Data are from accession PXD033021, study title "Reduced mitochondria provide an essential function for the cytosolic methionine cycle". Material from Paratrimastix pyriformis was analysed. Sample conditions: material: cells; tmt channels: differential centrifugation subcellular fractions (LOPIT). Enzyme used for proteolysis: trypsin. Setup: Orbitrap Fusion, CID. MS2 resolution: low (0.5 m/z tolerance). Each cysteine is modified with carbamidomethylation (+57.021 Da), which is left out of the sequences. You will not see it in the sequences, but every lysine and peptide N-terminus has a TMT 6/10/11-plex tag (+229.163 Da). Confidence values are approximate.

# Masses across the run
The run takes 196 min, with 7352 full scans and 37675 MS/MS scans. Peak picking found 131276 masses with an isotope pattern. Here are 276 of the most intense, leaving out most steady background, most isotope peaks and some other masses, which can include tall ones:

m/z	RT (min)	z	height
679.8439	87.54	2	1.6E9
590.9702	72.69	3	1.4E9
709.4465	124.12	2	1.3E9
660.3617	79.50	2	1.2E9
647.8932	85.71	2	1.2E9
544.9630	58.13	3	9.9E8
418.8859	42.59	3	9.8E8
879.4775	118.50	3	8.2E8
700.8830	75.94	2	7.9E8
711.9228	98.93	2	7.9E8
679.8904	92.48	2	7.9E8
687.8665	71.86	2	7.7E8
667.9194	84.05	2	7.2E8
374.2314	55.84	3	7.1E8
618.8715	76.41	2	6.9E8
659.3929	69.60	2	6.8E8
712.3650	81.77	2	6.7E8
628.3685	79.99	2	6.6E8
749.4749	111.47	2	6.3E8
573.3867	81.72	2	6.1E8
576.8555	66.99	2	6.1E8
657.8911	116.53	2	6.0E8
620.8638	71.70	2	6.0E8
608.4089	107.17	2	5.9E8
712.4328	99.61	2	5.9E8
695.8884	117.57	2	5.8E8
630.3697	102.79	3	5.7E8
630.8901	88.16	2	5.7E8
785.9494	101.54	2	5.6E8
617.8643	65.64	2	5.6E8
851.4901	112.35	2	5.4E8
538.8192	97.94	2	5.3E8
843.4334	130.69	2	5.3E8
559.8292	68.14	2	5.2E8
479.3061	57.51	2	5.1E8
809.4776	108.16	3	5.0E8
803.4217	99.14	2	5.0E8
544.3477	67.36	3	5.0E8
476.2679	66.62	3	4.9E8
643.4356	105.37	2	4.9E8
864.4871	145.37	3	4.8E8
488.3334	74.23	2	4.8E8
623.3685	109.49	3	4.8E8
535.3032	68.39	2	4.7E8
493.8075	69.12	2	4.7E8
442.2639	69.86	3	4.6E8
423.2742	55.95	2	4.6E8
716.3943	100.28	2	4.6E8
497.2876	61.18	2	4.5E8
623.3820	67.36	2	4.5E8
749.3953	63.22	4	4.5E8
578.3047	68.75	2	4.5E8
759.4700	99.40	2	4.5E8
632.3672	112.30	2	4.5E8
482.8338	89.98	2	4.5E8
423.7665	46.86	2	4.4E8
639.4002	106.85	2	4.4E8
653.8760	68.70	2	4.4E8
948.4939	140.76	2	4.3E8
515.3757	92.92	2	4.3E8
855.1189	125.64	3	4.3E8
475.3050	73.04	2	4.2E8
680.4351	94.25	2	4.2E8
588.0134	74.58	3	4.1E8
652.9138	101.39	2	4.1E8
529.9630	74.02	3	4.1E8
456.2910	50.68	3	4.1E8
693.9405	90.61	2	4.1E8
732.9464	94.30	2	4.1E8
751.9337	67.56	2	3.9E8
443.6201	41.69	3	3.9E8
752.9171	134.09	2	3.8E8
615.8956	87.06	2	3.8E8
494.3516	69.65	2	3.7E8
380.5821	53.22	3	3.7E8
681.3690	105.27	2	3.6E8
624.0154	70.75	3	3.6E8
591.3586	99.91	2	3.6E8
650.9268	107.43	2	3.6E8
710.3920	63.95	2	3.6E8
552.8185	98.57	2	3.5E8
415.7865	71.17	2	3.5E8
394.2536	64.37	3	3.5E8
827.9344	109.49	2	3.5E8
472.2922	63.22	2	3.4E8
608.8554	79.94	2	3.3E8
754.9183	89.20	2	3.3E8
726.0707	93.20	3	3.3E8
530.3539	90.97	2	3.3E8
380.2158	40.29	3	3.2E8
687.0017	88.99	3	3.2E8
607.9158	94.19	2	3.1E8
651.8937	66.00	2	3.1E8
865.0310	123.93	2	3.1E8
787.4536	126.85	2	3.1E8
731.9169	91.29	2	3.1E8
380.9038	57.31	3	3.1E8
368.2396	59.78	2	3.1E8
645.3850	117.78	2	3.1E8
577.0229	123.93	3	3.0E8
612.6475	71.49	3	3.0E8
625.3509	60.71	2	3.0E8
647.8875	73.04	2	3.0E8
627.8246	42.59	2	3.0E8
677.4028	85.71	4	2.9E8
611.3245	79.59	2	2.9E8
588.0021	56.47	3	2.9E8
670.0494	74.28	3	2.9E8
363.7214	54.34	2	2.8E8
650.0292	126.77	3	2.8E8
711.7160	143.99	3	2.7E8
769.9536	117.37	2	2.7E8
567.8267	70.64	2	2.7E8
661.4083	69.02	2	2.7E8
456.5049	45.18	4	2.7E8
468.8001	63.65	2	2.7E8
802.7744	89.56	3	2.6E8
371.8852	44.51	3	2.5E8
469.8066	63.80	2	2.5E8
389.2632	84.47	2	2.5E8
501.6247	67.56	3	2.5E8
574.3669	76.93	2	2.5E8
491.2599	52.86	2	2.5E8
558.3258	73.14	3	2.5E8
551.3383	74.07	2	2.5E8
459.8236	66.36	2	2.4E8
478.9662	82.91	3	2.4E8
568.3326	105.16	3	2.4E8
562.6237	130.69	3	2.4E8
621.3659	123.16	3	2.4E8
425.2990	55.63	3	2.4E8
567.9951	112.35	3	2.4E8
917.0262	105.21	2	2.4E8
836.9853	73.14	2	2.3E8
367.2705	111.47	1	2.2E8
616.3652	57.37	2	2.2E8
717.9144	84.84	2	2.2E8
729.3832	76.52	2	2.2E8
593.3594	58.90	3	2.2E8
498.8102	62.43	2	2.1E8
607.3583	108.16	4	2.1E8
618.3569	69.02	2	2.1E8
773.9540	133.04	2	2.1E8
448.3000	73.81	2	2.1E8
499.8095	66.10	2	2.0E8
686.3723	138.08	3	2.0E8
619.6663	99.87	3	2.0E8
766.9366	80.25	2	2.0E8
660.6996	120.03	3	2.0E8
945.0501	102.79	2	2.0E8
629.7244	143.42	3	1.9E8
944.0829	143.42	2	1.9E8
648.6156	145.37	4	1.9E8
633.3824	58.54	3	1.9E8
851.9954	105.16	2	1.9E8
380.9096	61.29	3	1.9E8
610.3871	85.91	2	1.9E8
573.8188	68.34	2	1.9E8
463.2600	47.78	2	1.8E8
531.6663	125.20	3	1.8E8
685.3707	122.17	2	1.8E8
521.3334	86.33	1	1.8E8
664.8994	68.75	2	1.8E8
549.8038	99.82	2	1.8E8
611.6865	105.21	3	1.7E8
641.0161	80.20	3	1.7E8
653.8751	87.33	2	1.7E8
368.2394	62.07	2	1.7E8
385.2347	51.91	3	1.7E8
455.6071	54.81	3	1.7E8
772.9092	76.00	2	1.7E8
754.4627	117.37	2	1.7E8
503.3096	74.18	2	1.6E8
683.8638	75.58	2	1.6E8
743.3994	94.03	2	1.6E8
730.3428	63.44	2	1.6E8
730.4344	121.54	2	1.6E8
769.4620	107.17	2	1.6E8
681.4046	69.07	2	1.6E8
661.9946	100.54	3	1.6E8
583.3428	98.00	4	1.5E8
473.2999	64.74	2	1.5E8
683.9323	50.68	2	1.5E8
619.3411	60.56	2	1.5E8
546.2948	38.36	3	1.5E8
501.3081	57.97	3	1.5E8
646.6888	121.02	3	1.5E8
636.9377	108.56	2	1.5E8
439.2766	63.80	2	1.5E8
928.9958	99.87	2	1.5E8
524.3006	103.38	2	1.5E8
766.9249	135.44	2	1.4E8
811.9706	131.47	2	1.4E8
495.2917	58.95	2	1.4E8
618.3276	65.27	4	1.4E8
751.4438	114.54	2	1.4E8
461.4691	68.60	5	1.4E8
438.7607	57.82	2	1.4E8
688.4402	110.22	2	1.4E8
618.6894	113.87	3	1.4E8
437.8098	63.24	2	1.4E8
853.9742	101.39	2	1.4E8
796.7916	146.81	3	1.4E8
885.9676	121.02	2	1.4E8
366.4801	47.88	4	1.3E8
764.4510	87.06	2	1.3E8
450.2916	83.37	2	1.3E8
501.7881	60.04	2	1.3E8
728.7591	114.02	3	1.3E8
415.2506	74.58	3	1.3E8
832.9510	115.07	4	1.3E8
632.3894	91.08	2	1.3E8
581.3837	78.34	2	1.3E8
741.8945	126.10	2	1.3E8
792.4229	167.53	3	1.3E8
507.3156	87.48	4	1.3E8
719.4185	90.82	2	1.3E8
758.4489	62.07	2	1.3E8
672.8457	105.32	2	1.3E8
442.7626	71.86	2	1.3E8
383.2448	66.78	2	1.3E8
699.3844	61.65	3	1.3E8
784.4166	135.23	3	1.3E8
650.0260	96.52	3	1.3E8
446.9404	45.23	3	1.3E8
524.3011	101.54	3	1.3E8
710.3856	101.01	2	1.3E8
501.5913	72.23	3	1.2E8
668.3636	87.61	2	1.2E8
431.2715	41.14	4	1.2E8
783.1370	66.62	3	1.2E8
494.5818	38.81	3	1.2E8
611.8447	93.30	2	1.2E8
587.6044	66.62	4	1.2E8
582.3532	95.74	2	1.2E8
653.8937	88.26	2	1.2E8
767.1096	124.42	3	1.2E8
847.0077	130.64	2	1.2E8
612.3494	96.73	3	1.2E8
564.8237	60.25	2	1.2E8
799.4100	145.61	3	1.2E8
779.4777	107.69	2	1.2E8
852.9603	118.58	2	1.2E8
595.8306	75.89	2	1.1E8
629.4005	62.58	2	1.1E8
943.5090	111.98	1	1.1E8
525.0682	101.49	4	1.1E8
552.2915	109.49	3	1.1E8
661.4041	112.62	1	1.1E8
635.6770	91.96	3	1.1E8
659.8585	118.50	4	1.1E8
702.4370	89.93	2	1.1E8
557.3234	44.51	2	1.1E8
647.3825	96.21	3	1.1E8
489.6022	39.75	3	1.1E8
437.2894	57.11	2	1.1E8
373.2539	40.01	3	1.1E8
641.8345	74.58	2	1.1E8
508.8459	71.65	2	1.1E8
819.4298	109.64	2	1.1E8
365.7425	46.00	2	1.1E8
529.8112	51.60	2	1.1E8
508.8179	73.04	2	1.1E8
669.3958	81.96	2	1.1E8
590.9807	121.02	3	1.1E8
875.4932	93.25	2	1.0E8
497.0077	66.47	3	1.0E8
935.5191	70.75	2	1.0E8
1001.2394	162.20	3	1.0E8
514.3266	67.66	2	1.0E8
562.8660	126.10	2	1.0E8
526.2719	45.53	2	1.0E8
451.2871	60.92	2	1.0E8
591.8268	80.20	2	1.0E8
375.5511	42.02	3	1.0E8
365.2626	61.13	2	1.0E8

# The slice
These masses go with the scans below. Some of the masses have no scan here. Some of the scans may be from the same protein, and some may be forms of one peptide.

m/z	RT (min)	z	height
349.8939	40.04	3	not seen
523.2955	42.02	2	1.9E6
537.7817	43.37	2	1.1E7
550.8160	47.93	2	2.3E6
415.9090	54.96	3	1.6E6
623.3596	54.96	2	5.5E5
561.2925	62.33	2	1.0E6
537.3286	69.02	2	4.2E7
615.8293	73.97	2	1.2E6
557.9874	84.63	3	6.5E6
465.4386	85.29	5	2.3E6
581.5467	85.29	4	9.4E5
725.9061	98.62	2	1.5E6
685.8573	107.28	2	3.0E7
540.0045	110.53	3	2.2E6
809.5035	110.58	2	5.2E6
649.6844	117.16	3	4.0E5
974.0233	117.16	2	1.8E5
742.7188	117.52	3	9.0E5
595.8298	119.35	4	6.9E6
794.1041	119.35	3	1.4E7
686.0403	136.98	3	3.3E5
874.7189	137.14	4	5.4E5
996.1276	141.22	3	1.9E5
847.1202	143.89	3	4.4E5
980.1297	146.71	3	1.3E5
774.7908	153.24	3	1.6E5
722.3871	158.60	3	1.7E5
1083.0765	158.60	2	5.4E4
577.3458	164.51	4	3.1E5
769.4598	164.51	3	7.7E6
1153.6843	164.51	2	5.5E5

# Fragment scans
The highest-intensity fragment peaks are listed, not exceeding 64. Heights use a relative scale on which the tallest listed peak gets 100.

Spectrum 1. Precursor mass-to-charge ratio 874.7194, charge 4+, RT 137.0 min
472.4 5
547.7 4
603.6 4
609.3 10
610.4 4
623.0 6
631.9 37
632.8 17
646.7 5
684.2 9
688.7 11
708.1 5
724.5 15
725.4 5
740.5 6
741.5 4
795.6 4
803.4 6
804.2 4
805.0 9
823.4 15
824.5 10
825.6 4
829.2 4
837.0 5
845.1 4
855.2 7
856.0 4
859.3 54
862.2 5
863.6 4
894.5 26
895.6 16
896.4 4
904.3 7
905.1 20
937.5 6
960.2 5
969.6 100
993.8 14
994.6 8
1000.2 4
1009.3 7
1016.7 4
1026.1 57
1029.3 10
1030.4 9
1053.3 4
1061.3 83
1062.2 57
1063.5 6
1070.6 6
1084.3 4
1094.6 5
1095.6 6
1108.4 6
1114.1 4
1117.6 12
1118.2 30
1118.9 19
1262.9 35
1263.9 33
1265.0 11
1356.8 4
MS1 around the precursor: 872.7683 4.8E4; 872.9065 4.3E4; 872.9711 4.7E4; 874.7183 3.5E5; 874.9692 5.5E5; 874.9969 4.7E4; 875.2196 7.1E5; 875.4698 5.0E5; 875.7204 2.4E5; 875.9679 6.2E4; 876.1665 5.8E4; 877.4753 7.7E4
Fragment matches: 472.4 = y4, 609.3 = y5 +H, 724.5 = y6 +D, 823.4 = y7 +V, 894.5 = y8 +A, 993.8 = y9 +V, 1262.9 = y12 +PAT, 631.9 = y12++, 845.1 = y16++, 740.5 = b10++, 1061.3 = b16++, 1117.6 = b17++ +L, 1095.6 = b7-NH3, 688.7 = b4 or y13++, 610.4 = y5 isotope, 725.4 = y6 isotope, 824.5 = y7 isotope, 895.6 = y8 isotope, 994.6 = y9 isotope, 1263.9 = y12 isotope
Interpretation: VFVLNYM[Oxidation]THEQEAELALPATVAVDHAILR (very high, 99%)
Source protein: Xaa-Pro dipeptidase (PAPYR_15, A0ABQ8V168)

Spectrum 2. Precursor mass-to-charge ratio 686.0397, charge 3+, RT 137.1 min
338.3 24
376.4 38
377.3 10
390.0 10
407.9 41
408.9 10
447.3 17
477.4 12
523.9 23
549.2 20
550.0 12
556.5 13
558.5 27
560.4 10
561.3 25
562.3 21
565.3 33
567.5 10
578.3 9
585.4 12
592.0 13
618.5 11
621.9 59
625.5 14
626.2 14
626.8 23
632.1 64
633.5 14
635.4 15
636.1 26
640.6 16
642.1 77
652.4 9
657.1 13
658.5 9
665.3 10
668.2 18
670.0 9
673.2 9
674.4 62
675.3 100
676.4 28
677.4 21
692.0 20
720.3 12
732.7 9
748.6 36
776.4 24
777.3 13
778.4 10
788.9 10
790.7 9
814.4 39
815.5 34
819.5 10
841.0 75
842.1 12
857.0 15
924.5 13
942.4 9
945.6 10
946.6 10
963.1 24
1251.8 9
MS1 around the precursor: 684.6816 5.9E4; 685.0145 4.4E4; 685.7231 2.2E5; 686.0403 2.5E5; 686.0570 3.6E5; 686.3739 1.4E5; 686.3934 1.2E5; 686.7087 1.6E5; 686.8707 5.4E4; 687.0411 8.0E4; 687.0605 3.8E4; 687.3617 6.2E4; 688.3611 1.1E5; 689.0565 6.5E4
Fragment matches: 578.3 = y3 +SKD, 675.3 = y4 +P, 338.3 = y4++, 776.4 = y5 +T, 556.5 = y8++ +TSF, 621.9 = y9++ +M, 407.9 = b6++, 945.6 = b7 +M, 523.9 = b8++ +T, 567.5 = b9++ +S, 561.3 = y3-NH3, 558.5 = b9-H2O++, 632.1 = b10-H2O++, 814.4 = b6 or y13++, 676.4 = y4 isotope, 777.3 = y5 isotope
Interpretation: LSGLDVMTSFTPSKD (moderate, 70%); or other (very low, 30%)
Source protein: Uncharacterized protein (PAPYR_2234, A0ABQ8URQ0), if the peptide is right

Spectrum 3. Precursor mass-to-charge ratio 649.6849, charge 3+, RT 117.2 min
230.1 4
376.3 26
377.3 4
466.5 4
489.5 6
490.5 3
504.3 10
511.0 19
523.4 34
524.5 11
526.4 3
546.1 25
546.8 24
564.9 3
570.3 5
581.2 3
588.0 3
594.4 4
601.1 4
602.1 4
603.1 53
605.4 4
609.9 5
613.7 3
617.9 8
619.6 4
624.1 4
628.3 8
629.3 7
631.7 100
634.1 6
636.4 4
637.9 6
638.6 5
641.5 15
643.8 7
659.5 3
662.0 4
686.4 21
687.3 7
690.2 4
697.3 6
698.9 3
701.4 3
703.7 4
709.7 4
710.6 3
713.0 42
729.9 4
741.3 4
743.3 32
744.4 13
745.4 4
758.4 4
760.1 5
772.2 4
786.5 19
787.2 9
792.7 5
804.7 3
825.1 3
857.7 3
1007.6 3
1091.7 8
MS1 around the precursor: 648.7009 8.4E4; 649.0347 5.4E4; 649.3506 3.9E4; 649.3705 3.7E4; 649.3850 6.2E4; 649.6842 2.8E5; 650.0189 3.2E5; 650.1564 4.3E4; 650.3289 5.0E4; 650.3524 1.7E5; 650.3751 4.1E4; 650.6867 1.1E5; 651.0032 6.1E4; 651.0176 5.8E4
Fragment matches: 376.3 = y1 +K, 523.4 = y2 +F, 686.4 = y3 +Y, 743.3 = y4 +G, 605.4 = b3 +NNF, 511.0 = b7++, 1091.7 = b8 +A, 546.1 = b8++, 603.1 = b9++ +L, 631.7 = b10++ +G, 713.0 = b11++ +Y, 786.5 = b12++ +F, 701.4 = b4-H2O, 377.3 = y1 isotope, 524.5 = y2 isotope, 687.3 = y3 isotope, 744.4 = y4 isotope
Interpretation: NNFNTEAALGYFK (very high, 99%)
Source protein: Inositol-1 (PAPYR_5079, A0ABQ8UIH2)

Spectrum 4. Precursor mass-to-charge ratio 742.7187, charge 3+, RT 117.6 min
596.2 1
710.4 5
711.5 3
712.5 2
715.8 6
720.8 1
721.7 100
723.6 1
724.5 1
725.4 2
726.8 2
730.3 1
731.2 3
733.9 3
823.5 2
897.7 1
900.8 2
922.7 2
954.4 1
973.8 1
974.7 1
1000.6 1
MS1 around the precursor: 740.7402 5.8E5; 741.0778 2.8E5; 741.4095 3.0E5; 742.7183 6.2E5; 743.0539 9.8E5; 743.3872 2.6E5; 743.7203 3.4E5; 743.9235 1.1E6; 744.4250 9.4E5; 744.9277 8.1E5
Fragment matches: no ion series assigned
Interpretation: unknown

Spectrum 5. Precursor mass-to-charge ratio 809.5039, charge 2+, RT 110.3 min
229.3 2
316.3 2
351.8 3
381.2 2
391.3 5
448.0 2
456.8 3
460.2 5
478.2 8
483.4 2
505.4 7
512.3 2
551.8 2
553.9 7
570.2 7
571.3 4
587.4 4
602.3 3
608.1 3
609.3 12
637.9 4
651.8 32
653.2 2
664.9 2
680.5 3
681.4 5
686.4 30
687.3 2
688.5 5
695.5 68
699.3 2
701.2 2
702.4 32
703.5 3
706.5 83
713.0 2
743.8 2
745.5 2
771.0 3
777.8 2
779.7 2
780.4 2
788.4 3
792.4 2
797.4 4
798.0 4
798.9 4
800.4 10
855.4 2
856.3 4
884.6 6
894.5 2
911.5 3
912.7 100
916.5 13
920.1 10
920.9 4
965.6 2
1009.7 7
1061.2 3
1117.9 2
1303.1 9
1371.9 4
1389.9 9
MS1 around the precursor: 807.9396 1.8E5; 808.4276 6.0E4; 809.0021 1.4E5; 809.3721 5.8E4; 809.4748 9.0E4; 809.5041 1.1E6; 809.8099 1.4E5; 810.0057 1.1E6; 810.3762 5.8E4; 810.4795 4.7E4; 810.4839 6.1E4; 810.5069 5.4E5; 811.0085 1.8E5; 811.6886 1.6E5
Fragment matches: 229.3 = y2 +PL, 316.3 = y3 +S, 609.3 = y6 +PPV, 706.5 = y7 +P, 916.5 = y9 +PL, 587.4 = b1 +K, 702.4 = b2 +D, 912.7 = b4 +PL, 1009.7 = b5 +P, 1303.1 = b8 +PPV, 651.8 = b8++, 1389.9 = b9 +S, 695.5 = b9++, 688.5 = y7-H2O, 1371.9 = b9-H2O, 884.6 = a4, 800.4 = precursor-H2O++, 703.5 = b2 isotope
Interpretation: KDPLPPPVSPL (very high, 99%)
Source protein: Uncharacterized protein (PAPYR_2234, A0ABQ8URQ0)

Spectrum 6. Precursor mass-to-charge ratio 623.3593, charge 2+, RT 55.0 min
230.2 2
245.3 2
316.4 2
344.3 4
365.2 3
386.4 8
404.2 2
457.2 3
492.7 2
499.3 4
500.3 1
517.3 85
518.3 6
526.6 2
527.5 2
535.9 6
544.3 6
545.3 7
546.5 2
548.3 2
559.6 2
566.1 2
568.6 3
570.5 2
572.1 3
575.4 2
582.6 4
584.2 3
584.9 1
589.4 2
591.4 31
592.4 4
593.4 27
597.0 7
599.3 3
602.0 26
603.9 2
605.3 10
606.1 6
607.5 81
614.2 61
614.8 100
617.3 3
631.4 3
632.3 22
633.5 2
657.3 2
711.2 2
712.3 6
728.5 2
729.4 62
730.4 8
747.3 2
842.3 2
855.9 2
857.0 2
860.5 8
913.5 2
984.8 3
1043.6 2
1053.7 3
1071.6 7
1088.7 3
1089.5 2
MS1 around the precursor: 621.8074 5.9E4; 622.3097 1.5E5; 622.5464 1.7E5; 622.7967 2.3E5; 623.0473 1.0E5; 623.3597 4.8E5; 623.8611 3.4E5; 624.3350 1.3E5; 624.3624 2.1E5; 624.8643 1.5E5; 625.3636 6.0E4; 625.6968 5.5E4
Fragment matches: 517.3 = y5, 632.3 = y6 +D, 860.5 = y8 +LD, 729.4 = b4, 1071.6 = b8, 711.2 = b4-H2O, 712.3 = b4-NH3, 1053.7 = b8-H2O, 518.3 = y5 isotope, 633.5 = y6 isotope, 730.4 = b4 isotope
Interpretation: RLDDLAASR (very high, 99%)
Source protein: Uncharacterized protein (PAPYR_3152, A0ABQ8UT48)

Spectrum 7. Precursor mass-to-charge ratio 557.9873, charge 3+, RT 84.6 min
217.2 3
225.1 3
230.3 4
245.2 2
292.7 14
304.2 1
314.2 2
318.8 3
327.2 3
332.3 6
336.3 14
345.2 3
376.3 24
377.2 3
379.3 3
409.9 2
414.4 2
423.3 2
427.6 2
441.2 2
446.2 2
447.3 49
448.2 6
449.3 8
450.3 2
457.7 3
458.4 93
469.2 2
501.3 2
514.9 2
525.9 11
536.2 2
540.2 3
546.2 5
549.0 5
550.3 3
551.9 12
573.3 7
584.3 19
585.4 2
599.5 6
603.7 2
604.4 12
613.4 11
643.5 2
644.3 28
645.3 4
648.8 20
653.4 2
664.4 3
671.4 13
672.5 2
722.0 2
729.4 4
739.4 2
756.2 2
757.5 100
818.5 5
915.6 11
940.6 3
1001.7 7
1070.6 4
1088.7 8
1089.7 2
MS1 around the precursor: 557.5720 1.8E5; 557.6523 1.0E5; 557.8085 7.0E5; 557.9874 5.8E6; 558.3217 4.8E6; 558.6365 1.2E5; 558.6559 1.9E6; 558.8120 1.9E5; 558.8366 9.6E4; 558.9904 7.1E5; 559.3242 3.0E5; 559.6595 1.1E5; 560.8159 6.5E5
Fragment matches: 376.3 = y1 +K, 447.3 = y2 +A, 584.3 = y3 +H, 292.7 = y3++, 671.4 = y4 +S, 336.3 = y4++, 818.5 = y5 +F, 409.9 = y5++, 915.6 = y6 +P, 458.4 = y6++, 514.9 = y7++ +I, 664.4 = y10++ +VEA, 345.2 = b1 +D, 573.3 = b3 +VE, 644.3 = b4 +A, 757.5 = b5 +I, 379.3 = b5++, 1001.7 = b7 +PF, 1088.7 = b8 +S, 613.4 = b9++ +H, 648.8 = b10++ +A, 653.4 = y4-H2O, 449.3 = y6-H2O++, 1070.6 = b8-H2O, 604.4 = b9-H2O++, 551.9 = precursor-H2O+++, 377.2 = y1 isotope, 448.2 = y2 isotope, 585.4 = y3 isotope, 645.3 = b4 isotope, 672.5 = y4 isotope, 1089.7 = b8 isotope
Interpretation: DVEAIPFSHAK (very high, 99%)
Source protein: Uncharacterized protein (PAPYR_2234, A0ABQ8URQ0)

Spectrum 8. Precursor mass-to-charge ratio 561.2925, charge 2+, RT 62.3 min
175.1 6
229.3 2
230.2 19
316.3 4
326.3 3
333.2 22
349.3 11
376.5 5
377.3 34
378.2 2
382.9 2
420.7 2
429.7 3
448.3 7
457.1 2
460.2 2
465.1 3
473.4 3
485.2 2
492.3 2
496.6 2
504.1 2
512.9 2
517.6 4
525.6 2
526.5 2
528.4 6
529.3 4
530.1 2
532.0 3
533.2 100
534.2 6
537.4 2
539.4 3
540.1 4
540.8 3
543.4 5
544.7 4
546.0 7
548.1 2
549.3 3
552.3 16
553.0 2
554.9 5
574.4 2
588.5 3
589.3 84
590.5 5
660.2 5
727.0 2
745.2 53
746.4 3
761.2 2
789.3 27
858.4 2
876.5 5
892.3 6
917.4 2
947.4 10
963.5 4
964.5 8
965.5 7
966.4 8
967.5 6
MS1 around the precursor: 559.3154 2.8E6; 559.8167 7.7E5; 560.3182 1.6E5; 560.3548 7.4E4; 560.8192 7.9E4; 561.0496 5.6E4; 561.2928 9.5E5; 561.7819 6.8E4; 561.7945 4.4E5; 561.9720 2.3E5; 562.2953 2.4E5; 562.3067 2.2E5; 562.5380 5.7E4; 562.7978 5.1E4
Fragment matches: 175.1 = y1 +R, 333.2 = y3 +SA, 533.2 = y5 +AE, 745.2 = y7 +PD, 377.3 = b1 +F, 589.3 = b3 +PD, 789.3 = b5 +AE, 876.5 = b6 +S, 947.4 = b7 +A, 858.4 = b6-H2O, 349.3 = a1, 552.3 = precursor-H2O++, 378.2 = b1 isotope, 534.2 = y5 isotope, 590.5 = b3 isotope, 746.4 = y7 isotope
Interpretation: FPDAESAR (very high, 99%)
Source protein: Splicing regulatory glutamine/lysine-rich protein 1 (PAPYR_10987, A0ABQ8U7D1)

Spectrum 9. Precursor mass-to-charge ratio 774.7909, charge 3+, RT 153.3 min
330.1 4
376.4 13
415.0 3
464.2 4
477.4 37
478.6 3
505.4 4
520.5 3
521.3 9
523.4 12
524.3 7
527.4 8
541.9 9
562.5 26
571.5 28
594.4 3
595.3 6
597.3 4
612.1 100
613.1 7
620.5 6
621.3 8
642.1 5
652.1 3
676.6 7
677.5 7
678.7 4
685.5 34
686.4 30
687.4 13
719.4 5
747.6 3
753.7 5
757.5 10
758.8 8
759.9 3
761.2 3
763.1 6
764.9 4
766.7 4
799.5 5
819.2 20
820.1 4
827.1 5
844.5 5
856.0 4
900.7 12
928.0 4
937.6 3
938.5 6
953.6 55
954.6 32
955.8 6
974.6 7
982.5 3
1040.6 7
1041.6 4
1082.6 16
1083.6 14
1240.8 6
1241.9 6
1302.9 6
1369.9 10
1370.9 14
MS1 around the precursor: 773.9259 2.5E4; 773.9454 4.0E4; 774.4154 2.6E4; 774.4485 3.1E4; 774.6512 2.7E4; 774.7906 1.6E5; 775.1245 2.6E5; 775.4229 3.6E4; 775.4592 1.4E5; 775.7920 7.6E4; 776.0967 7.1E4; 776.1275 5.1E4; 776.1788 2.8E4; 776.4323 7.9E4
Fragment matches: 376.4 = y1 +K, 523.4 = y2 +F, 686.4 = y3 +Y, 799.5 = y4 +I, 953.6 = y6 +PG, 477.4 = y6++, 1082.6 = y7 +E, 541.9 = y7++, 642.1 = y9++ +TV, 527.4 = b3 +ILA, 1040.6 = b8, 521.3 = b8++, 571.5 = b9++ +T, 1240.8 = b10 +V, 1369.9 = b11 +E, 685.5 = b11++, 819.2 = b14++ +PGI, 900.7 = b15++ +Y, 505.4 = y2-H2O, 562.5 = b9-H2O++, 612.1 = b10-H2O++, 687.4 = y3 isotope, 954.6 = y6 isotope, 1041.6 = b8 isotope
Interpretation: ILAPGM[Oxidation]VLTVEPGIYFK (very high, 99%)
Source protein: Xaa-Pro dipeptidase (PAPYR_15, A0ABQ8V168)

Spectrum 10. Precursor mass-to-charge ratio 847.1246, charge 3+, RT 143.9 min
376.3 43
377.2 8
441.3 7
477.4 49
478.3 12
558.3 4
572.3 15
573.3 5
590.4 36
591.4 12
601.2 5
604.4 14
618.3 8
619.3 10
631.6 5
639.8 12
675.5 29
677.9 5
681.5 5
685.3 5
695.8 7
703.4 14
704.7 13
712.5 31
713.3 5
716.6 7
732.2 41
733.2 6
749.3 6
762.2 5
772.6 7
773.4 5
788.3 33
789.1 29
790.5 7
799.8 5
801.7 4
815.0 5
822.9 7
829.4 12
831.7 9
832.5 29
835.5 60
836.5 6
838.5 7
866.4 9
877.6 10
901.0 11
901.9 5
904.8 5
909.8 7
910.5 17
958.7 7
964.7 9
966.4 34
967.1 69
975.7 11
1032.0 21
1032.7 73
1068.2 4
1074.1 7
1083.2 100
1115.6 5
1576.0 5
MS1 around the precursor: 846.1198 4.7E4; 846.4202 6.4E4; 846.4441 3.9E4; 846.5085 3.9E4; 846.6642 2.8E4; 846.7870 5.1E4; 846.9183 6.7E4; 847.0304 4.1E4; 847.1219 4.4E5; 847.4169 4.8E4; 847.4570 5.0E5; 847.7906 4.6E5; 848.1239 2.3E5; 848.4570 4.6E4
Fragment matches: 376.3 = y1 +K, 477.4 = y2 +T, 590.4 = y3 +L, 703.4 = y4 +L, 790.5 = y5 +S, 877.6 = y6 +S, 964.7 = y7 +S, 631.6 = y10++ +ALI, 618.3 = b3 +QME, 749.3 = b4 +M, 604.4 = b9++, 639.8 = b10++ +A, 675.5 = b11++ +A, 732.2 = b12++ +L, 1576.0 = b13 +I, 788.3 = b13++, 975.7 = b17++, 1032.0 = b18++ +L, 572.3 = y3-H2O, 772.6 = y5-H2O, 866.4 = b15-H2O++, 966.4 = b17-H2O++, 377.2 = y1 isotope, 478.3 = y2 isotope, 591.4 = y3 isotope
Interpretation: QMEMGDSQAAALISSSLLTK (very high, 99%)
Source protein: CDK5 regulatory subunit-associated protein 3 (PAPYR_170, A0ABQ8UWW2)

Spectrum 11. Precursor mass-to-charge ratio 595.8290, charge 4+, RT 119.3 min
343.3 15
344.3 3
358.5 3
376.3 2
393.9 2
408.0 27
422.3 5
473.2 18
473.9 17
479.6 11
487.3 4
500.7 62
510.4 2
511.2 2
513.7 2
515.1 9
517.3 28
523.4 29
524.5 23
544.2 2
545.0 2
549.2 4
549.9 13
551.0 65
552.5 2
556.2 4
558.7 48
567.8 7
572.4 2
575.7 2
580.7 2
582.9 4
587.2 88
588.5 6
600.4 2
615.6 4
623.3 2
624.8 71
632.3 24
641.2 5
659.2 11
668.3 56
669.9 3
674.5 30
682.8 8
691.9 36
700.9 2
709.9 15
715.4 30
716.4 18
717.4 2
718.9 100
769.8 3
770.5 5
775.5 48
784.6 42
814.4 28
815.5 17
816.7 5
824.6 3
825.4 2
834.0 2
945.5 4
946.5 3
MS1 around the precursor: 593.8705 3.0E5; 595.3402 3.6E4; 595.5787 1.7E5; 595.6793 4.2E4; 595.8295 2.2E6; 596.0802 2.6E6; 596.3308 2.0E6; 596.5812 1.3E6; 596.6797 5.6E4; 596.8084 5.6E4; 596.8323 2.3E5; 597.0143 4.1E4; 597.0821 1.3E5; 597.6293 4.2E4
Fragment matches: 551.0 = y8++, 624.8 = y9++ +F, 668.3 = y10++ +S, 718.9 = y11++ +T, 479.6 = y11+++, 487.3 = b3 +LSG, 600.4 = b4 +L, 715.4 = b5 +D, 814.4 = b6 +V, 945.5 = b7 +M, 343.3 = y3 or b1, 408.0 = b6++ or y5++, 716.4 = b5 isotope
Interpretation: LSGLDVMTSFTPSKDPAR (very high, 99%)
Source protein: Uncharacterized protein (PAPYR_2234, A0ABQ8URQ0)

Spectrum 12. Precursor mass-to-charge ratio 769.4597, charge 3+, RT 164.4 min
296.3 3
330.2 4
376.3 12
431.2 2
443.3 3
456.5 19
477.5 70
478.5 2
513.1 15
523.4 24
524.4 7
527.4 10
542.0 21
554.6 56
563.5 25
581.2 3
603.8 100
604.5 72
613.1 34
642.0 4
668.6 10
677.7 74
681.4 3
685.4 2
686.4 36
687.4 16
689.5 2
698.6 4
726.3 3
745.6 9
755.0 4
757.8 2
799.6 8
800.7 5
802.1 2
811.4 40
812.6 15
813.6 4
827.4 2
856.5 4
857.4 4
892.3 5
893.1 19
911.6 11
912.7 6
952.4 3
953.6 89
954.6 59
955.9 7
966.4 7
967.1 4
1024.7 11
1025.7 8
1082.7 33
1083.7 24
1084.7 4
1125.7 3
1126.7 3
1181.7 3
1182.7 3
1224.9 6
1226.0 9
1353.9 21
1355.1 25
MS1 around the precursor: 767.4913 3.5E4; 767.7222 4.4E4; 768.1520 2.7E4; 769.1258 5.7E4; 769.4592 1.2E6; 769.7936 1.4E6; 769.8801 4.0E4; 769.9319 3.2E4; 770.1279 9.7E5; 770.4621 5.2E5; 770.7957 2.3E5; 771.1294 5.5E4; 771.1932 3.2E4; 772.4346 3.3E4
Compared with scan 9, this peptide measures about 15.99 Da lighter. Recurring here: scan 9's y2, y3, y4, y6, y6++, y7, y7++ and y9++. Shifted by that mass, divided by the ion's charge: that scan's b8 to 1024.7, b8++ to 513.1, b9++ to 563.5, b10 to 1224.9, b11 to 1353.9.
Fragment matches: 376.3 = y1 +K, 523.4 = y2 +F, 686.4 = y3 +Y, 799.6 = y4 +I, 856.5 = y5 +G, 953.6 = y6 +P, 477.5 = y6++, 1082.7 = y7 +E, 542.0 = y7++, 1181.7 = y8 +V, 642.0 = y9++ +T, 698.6 = y10++ +L, 527.4 = b3 +ILA, 681.4 = b5 +PG, 911.6 = b7 +MV, 1024.7 = b8 +L, 513.1 = b8++, 1125.7 = b9 +T, 563.5 = b9++, 1224.9 = b10 +V, 613.1 = b10++, 1353.9 = b11 +E, 677.7 = b11++, 811.4 = b14++ +PGI, 689.5 = y10-H2O++, 554.6 = b9-H2O++, 603.8 = b10-H2O++, 668.6 = b11-H2O++, 745.6 = b13-H2O++, 802.1 = b14-H2O++, 456.5 = b2 or b7++, 524.4 = y2 isotope, 687.4 = y3 isotope, 800.7 = y4 isotope, 912.7 = b7 isotope, 954.6 = y6 isotope, 1025.7 = b8 isotope, 1083.7 = y7 isotope
Interpretation: ILAPGMVLTVEPGIYFK (very high, 99%)
Source protein: Xaa-Pro dipeptidase (PAPYR_15, A0ABQ8V168)

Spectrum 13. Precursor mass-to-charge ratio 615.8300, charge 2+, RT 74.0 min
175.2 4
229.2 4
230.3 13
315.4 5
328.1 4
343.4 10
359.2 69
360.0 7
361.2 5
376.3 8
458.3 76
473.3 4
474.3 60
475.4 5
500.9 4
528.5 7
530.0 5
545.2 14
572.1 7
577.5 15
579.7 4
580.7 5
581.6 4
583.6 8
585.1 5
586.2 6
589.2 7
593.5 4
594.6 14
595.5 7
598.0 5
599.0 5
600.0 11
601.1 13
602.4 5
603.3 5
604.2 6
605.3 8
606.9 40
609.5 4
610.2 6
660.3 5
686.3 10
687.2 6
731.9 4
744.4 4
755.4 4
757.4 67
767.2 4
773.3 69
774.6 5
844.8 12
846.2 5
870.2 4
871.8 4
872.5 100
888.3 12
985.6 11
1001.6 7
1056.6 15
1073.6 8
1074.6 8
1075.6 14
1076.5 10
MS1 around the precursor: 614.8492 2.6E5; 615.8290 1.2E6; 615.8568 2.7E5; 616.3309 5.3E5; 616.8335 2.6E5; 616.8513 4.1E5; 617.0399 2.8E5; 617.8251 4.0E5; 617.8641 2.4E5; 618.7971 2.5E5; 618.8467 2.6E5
Fragment matches: 175.2 = y1 +R, 359.2 = y3 +IA, 474.3 = y4 +D, 686.3 = y6 +PD, 773.3 = y7 +S, 888.3 = y8 +D, 343.4 = b1 +L, 458.3 = b2 +D, 545.2 = b3 +S, 757.4 = b5 +PD, 872.5 = b6 +D, 985.6 = b7 +I, 1056.6 = b8 +A, 755.4 = y7-H2O, 606.9 = precursor-H2O++, 475.4 = y4 isotope
Interpretation: LDSPDDIAR (very high, 99%)
Source protein: FMR1-interacting protein 1 conserved domain-containing protein (PAPYR_8302, A0ABQ8UAZ6)

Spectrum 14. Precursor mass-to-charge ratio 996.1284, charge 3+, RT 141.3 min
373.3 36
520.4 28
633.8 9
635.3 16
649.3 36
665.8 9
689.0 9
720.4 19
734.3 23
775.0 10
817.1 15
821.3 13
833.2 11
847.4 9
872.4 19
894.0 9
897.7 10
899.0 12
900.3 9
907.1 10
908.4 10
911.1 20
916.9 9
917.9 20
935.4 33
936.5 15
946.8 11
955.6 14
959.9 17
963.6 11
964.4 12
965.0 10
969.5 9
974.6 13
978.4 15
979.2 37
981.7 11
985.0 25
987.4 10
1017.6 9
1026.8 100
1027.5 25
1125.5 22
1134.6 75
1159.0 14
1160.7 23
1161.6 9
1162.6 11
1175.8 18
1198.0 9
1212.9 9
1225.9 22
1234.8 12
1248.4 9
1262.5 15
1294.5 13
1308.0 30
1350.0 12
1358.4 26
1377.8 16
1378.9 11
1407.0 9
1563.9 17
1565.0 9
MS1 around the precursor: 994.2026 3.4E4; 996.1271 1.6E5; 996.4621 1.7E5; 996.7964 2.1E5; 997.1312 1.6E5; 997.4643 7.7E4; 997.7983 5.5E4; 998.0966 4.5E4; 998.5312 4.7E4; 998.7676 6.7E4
Fragment matches: 373.3 = y3 +TPR, 520.4 = y4 +F, 649.3 = y5 +E, 720.4 = y6 +A, 935.4 = y8 +NT, 1134.6 = b9, 1377.8 = b11 +QD, 1563.9 = b12 +W, 1026.8 = b16++, 1358.4 = b22++, 1407.0 = b23++ +P, 911.1 = b14-H2O++, 1160.7 = b19-H2O++, 1017.6 = y9-NH3 or b16-H2O++, 936.5 = y8 isotope, 1378.9 = b11 isotope, 1565.0 = b12 isotope
Interpretation: ILCAGGAFDQDWCDNVNTAEFTPR (high, 90%)
Source protein: Inositol-1 (PAPYR_5079, A0ABQ8UIH2)

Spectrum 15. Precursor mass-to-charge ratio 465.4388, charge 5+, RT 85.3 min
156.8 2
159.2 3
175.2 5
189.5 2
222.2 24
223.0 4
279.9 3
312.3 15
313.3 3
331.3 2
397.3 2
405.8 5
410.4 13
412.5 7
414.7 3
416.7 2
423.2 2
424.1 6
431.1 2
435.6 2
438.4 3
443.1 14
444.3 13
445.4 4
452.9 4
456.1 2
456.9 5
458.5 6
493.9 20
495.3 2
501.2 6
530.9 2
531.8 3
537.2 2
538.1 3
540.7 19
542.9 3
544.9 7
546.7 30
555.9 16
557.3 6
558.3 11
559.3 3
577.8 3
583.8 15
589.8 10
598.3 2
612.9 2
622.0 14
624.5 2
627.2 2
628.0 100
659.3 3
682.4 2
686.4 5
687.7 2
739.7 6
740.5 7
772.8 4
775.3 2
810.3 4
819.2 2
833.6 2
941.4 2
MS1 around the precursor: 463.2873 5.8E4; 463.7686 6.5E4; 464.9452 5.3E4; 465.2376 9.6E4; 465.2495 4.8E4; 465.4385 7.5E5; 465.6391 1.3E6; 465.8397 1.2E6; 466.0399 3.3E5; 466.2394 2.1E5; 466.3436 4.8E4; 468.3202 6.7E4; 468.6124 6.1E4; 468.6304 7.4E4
Fragment matches: 175.2 = y1 +R, 312.3 = y2 +H, 443.1 = y3 +M, 222.2 = y3++, 558.3 = y4 +D, 659.3 = y5 +T, 589.8 = y14+++, 557.3 = b3 +TII, 686.4 = b4 +E, 682.4 = b10++, 493.9 = b11+++ +D, 628.0 = b14+++ +WTD, 540.7 = y13-H2O+++, 555.9 = b7++ or b12+++, 159.2 = imm W, 559.3 = y4 isotope
Interpretation: TIIEHMRPGVDWTDMHR (very high, 99%)
Source protein: Xaa-Pro dipeptidase (PAPYR_15, A0ABQ8V168)

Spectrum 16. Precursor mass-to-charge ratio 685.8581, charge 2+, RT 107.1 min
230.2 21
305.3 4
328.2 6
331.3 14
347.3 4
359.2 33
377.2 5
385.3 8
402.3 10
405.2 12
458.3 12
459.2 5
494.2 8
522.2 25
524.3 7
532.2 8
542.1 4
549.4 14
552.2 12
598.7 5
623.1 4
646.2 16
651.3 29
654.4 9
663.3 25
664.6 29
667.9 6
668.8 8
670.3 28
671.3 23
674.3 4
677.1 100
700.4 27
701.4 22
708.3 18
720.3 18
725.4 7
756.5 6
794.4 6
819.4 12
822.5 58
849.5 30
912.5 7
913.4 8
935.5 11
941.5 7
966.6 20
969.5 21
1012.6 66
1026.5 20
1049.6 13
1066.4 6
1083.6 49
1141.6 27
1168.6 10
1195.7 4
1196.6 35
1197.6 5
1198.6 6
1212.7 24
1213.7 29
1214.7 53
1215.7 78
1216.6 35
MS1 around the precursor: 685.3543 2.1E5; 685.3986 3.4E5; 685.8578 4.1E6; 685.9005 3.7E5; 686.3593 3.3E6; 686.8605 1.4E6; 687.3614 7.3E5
Fragment matches: 402.3 = y4, 549.4 = y5 +F, 663.3 = y6 +N, 849.5 = y7 +W, 1012.6 = y8 +Y, 359.2 = b1 +E, 522.2 = b2 +Y, 708.3 = b3 +W, 822.5 = b4 +N, 969.5 = b5 +F, 1026.5 = b6 +G, 1083.6 = b7 +G, 1196.6 = b8 +I, 328.2 = y3-NH3, 385.3 = y4-NH3, 1066.4 = b7-NH3, 331.3 = a1, 494.2 = a2, 794.4 = a4, 941.5 = a5, 1168.6 = a8, 677.1 = precursor-H2O++, 1197.6 = b8 isotope
Interpretation: EYWNFGGIR (very high, 99%)
Source protein: Xaa-Pro dipeptidase (PAPYR_15, A0ABQ8V168)

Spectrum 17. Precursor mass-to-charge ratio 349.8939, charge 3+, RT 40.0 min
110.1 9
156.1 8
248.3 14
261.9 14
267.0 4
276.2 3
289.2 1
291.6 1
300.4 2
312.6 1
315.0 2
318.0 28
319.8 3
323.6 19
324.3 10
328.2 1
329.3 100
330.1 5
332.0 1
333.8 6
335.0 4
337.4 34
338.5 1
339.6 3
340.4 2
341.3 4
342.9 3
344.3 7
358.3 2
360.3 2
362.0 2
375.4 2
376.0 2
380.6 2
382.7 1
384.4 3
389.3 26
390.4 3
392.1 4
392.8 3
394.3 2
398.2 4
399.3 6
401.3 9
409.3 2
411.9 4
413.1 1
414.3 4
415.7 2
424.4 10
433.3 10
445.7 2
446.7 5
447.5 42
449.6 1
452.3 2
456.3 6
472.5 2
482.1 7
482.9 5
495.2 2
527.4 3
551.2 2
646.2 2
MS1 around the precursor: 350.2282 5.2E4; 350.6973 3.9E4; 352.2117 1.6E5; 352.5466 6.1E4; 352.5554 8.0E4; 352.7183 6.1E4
Fragment matches: no ion series assigned
Interpretation: unknown

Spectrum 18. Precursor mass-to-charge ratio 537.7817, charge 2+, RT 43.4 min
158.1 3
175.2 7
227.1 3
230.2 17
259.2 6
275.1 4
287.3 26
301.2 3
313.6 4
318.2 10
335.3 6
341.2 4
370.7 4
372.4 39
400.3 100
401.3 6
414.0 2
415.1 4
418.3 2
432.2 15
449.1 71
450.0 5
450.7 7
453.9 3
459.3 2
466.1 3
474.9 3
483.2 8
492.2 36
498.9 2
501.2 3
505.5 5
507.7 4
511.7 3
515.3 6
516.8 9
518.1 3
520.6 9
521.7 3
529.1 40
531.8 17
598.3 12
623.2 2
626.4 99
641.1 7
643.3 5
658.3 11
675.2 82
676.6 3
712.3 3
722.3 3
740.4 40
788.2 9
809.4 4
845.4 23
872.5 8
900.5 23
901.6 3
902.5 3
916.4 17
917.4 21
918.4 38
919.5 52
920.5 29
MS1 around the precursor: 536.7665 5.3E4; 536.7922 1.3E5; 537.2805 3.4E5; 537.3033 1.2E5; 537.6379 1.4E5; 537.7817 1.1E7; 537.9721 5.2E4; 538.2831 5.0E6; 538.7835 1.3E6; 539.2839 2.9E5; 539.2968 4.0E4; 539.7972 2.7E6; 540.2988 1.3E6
Fragment matches: 175.2 = y1 +R, 335.3 = y2 +C, 449.1 = y3 +N, 675.2 = y5 +PE, 788.2 = y6 +L, 287.3 = b1 +G, 400.3 = b2 +L, 626.4 = b4 +PE, 740.4 = b5 +N, 900.5 = b6 +C, 158.1 = y1-NH3, 318.2 = y2-NH3, 432.2 = y3-NH3, 658.3 = y5-NH3, 722.3 = b5-H2O, 259.2 = a1, 372.4 = a2, 598.3 = a4, 529.1 = precursor-H2O++, 401.3 = b2 isotope, 450.0 = y3 isotope, 901.6 = b6 isotope
Interpretation: GLPENCR (very high, 98%)
Source protein: Xaa-Pro dipeptidase (PAPYR_15, A0ABQ8V168)

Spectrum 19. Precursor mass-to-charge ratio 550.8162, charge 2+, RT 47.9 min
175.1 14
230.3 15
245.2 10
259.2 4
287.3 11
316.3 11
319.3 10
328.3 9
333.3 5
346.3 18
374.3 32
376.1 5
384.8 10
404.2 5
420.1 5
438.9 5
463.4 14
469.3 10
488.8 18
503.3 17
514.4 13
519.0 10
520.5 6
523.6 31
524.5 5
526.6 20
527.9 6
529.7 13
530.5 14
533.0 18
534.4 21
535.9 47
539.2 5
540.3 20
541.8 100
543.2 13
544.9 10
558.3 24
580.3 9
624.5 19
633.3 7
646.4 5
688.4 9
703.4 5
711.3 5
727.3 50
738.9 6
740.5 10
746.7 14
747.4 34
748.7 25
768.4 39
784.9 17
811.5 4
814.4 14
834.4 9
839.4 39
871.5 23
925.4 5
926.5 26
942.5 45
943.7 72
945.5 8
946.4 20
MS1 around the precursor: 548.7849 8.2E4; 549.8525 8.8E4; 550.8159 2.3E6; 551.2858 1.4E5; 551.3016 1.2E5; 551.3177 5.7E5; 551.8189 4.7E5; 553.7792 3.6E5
Fragment matches: 175.1 = y1 +R, 333.3 = y3 +AS, 543.2 = y5 +PL, 727.3 = y7 +PS, 814.4 = y8 +S, 374.3 = b2 +GS, 558.3 = b4 +PS, 768.4 = b6 +PL, 839.4 = b7 +A, 926.5 = b8 +S, 540.3 = b4-H2O, 259.2 = a1, 346.3 = a2, 740.5 = a6, 811.5 = a7, 541.8 = precursor-H2O++
Interpretation: GSPSPLASR (high, 85%); or other (very low, 15%)
Source protein: Uncharacterized protein (PAPYR_3152, A0ABQ8UT48)

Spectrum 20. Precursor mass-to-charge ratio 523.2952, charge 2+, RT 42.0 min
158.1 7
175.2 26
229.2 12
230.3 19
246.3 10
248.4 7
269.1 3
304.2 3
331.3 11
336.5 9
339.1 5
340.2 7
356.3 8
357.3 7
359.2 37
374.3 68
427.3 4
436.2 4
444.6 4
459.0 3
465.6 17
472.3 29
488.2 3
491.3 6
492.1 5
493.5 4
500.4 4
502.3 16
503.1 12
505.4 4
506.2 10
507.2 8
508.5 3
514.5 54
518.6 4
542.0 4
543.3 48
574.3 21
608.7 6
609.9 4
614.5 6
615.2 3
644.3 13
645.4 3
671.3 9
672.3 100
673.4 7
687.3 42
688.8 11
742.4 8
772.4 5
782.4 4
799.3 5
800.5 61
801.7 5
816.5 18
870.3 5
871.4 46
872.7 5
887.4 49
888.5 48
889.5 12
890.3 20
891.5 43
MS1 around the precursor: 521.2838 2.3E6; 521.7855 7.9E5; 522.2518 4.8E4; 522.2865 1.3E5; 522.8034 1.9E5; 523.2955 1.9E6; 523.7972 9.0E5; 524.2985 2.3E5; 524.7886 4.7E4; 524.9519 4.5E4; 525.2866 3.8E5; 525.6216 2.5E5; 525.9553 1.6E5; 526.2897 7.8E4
Fragment matches: 175.2 = y1 +R, 246.3 = y2 +A, 374.3 = y3 +Q, 574.3 = y5 +AE, 687.3 = y6 +L, 359.2 = b1 +E, 472.3 = b2 +L, 543.3 = b3 +A, 672.3 = b4 +E, 800.5 = b5 +Q, 871.4 = b6 +A, 158.1 = y1-NH3, 229.2 = y2-NH3, 782.4 = b5-H2O, 331.3 = a1, 772.4 = a5, 514.5 = precursor-H2O++, 673.4 = b4 isotope, 801.7 = b5 isotope
Interpretation: ELAEQAR (very high, 99%)
Source protein: Short chain dehydrogenase (PAPYR_1400, A0ABQ8UXV2)

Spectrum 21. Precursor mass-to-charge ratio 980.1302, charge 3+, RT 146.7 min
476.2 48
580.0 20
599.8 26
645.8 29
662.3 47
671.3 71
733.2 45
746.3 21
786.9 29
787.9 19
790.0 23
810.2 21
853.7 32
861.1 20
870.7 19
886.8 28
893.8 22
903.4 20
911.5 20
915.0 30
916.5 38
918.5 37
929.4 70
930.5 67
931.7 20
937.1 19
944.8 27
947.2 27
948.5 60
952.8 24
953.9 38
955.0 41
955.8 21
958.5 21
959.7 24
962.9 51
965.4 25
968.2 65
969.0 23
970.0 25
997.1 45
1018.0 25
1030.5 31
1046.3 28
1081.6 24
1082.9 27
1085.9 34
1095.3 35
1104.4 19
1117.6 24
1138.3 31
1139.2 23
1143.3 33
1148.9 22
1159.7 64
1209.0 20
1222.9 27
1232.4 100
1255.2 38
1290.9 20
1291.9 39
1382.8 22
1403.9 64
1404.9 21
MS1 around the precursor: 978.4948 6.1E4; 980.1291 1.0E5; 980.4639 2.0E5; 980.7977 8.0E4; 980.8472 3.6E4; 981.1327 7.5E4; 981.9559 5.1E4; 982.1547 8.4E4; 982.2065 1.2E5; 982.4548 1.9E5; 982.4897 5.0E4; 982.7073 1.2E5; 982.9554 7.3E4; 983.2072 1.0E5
Fragment matches: 476.2 = y4, 662.3 = y5 +W, 733.2 = y6 +A, 929.4 = y8 +PV, 1030.5 = y9 +T, 1117.6 = y10 +S, 947.2 = y17++, 1104.4 = y19++ +QW, 1046.3 = b8, 1159.7 = b9 +L, 746.3 = b12++ +MLS, 853.7 = b14++ +DT, 955.0 = b16++ +DS, 1382.8 = b24++, 911.5 = b15++ or y8-H2O, 1232.4 = y11 or b21++
Interpretation: GSDAGDQWLMLSDTDSTPVAWSDVR (very high, 99%)
Source protein: USP domain-containing protein (PAPYR_2725, A0ABQ8UNX7)

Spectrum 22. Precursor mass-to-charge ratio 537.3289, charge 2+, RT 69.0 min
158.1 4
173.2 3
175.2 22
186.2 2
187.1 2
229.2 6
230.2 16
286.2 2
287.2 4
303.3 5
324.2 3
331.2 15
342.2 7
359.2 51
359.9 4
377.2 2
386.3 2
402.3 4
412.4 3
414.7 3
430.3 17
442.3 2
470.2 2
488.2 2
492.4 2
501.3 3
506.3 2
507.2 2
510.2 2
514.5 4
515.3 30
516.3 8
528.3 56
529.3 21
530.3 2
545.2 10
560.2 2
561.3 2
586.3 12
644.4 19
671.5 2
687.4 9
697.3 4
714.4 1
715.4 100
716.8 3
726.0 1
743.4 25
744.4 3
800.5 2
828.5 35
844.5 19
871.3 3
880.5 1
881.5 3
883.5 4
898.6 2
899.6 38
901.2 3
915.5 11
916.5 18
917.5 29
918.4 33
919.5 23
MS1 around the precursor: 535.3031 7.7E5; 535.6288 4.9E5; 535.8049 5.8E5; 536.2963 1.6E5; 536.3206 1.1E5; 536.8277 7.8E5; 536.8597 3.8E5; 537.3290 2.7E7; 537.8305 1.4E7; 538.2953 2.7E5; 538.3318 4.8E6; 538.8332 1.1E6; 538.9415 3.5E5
Fragment matches: 175.2 = y1 +R, 359.2 = y3 +LA, 545.2 = y5 +GE, 644.4 = y6 +V, 743.4 = y7 +V, 331.2 = b1 +T, 430.3 = b2 +V, 529.3 = b3 +V, 586.3 = b4 +G, 715.4 = b5 +E, 828.5 = b6 +L, 899.6 = b7 +A, 158.1 = y1-NH3, 229.2 = y2-NH3, 342.2 = y3-NH3, 697.3 = b5-H2O, 881.5 = b7-H2O, 303.3 = a1, 402.3 = a2, 501.3 = a3, 687.4 = a5, 800.5 = a6, 528.3 = precursor-H2O++, 530.3 = b3 isotope, 744.4 = y7 isotope
Interpretation: TVVGELAR (very high, 99%)
Source protein: Xaa-Pro dipeptidase (PAPYR_15, A0ABQ8V168)

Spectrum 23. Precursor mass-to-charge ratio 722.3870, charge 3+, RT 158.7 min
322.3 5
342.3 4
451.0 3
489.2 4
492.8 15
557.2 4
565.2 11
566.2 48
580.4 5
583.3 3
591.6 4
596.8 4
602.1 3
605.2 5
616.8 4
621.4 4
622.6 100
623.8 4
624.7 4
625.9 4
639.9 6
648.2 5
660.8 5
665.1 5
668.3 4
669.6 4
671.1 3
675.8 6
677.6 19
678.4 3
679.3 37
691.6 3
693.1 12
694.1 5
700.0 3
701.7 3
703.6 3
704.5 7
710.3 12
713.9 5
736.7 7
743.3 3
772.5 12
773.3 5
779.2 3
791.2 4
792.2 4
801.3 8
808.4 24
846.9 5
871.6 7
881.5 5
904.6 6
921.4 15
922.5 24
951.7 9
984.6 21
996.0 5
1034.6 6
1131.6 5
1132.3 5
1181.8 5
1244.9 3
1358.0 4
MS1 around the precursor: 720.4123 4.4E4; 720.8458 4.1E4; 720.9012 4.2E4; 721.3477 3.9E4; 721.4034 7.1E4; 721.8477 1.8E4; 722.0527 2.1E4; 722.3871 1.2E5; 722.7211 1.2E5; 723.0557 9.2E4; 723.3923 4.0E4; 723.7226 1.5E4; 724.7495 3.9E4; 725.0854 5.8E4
Fragment matches: 322.3 = y2 +FR, 565.2 = y4 +NE, 693.1 = y6 +AG, 808.4 = y7 +D, 921.4 = y8 +L, 1034.6 = y9 +L, 591.6 = y10++ +F, 871.6 = b6, 984.6 = b7 +L, 492.8 = b7++, 1131.6 = b8 +F, 566.2 = b8++, 1244.9 = b9 +L, 679.3 = b10++ +L, 772.5 = b12++ +DA, 801.3 = b13++ +G, 922.5 = b15++ +NE, 996.0 = b16++ +F, 622.6 = b9++ or y5, 694.1 = y6 isotope
Interpretation: VLNEGELFLLDAGNEFR (very high, 99%)
Source protein: Xaa-Pro dipeptidase (PAPYR_15, A0ABQ8V168)

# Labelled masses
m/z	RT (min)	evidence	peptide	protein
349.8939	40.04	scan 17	no label	-
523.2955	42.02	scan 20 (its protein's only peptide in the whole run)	ELAEQAR	Short chain dehydrogenase (A0ABQ8UXV2) (rests on one peptide)
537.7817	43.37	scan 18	GLPENCR	Xaa-Pro dipeptidase (A0ABQ8V168)
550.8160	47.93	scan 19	GSPSPLASR	Uncharacterized protein (A0ABQ8UT48)
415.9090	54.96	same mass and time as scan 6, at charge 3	RLDDLAASR	Uncharacterized protein (A0ABQ8UT48)
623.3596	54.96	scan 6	RLDDLAASR	Uncharacterized protein (A0ABQ8UT48)
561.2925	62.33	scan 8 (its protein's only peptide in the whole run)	FPDAESAR	Splicing regulatory glutamine/lysine-rich protein 1 (A0ABQ8U7D1) (rests on one peptide)
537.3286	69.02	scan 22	TVVGELAR	Xaa-Pro dipeptidase (A0ABQ8V168)
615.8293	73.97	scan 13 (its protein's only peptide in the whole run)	LDSPDDIAR	FMR1-interacting protein 1 conserved domain-containing protein (A0ABQ8UAZ6) (rests on one peptide)
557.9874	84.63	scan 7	DVEAIPFSHAK	Uncharacterized protein (A0ABQ8URQ0)
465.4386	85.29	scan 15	TIIEHMRPGVDWTDMHR	Xaa-Pro dipeptidase (A0ABQ8V168)
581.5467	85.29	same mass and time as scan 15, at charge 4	TIIEHMRPGVDWTDMHR	Xaa-Pro dipeptidase (A0ABQ8V168)
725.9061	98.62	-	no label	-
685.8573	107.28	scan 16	EYWNFGGIR	Xaa-Pro dipeptidase (A0ABQ8V168)
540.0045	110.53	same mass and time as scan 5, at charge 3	KDPLPPPVSPL	Uncharacterized protein (A0ABQ8URQ0)
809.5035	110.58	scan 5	KDPLPPPVSPL	Uncharacterized protein (A0ABQ8URQ0)
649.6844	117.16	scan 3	NNFNTEAALGYFK	Inositol-1 (A0ABQ8UIH2)
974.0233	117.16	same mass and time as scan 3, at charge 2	NNFNTEAALGYFK	Inositol-1 (A0ABQ8UIH2)
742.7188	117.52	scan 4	no label	-
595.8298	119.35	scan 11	LSGLDVMTSFTPSKDPAR	Uncharacterized protein (A0ABQ8URQ0)
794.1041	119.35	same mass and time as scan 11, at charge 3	LSGLDVMTSFTPSKDPAR	Uncharacterized protein (A0ABQ8URQ0)
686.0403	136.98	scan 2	LSGLDVMTSFTPSKD (uncertain)	Uncharacterized protein (A0ABQ8URQ0), if the peptide is right
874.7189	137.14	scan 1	VFVLNYM[Oxidation]THEQEAELALPATVAVDHAILR	Xaa-Pro dipeptidase (A0ABQ8V168)
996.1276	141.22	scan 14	ILCAGGAFDQDWCDNVNTAEFTPR	Inositol-1 (A0ABQ8UIH2)
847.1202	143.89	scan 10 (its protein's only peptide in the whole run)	QMEMGDSQAAALISSSLLTK	CDK5 regulatory subunit-associated protein 3 (A0ABQ8UWW2) (rests on one peptide)
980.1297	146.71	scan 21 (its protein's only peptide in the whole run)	GSDAGDQWLMLSDTDSTPVAWSDVR	USP domain-containing protein (A0ABQ8UNX7) (rests on one peptide)
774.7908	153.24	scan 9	ILAPGM[Oxidation]VLTVEPGIYFK	Xaa-Pro dipeptidase (A0ABQ8V168)
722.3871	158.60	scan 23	VLNEGELFLLDAGNEFR	Xaa-Pro dipeptidase (A0ABQ8V168)
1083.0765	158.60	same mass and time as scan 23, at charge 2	VLNEGELFLLDAGNEFR	Xaa-Pro dipeptidase (A0ABQ8V168)
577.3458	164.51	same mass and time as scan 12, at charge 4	ILAPGMVLTVEPGIYFK	Xaa-Pro dipeptidase (A0ABQ8V168)
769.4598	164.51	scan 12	ILAPGMVLTVEPGIYFK	Xaa-Pro dipeptidase (A0ABQ8V168)
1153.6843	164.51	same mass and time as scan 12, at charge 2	ILAPGMVLTVEPGIYFK	Xaa-Pro dipeptidase (A0ABQ8V168)

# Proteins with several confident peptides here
- Scans 1, 9, 12, 15, 16, 18, 22 and 23: 7 peptides of Xaa-Pro dipeptidase (PAPYR_15, A0ABQ8V168). These scans cover residues 56-62, 139-146, 154-182, 269-285, 318-334, 405-421 and 445-453 of its 488 residues.
- Scans 3 and 14: 2 peptides of Inositol-1 (PAPYR_5079, A0ABQ8UIH2). These scans cover residues 320-332 and 449-472 of its 538 residues.
- Scans 5, 7 and 11: 3 peptides of Uncharacterized protein (PAPYR_2234, A0ABQ8URQ0). These scans cover residues 30-47, 117-127 and 296-306 of its 316 residues. Scan 2 may belong here too.
- Scans 6 and 19: 2 peptides of Uncharacterized protein (PAPYR_3152, A0ABQ8UT48). These scans cover residues 212-220 and 262-270 of its 311 residues.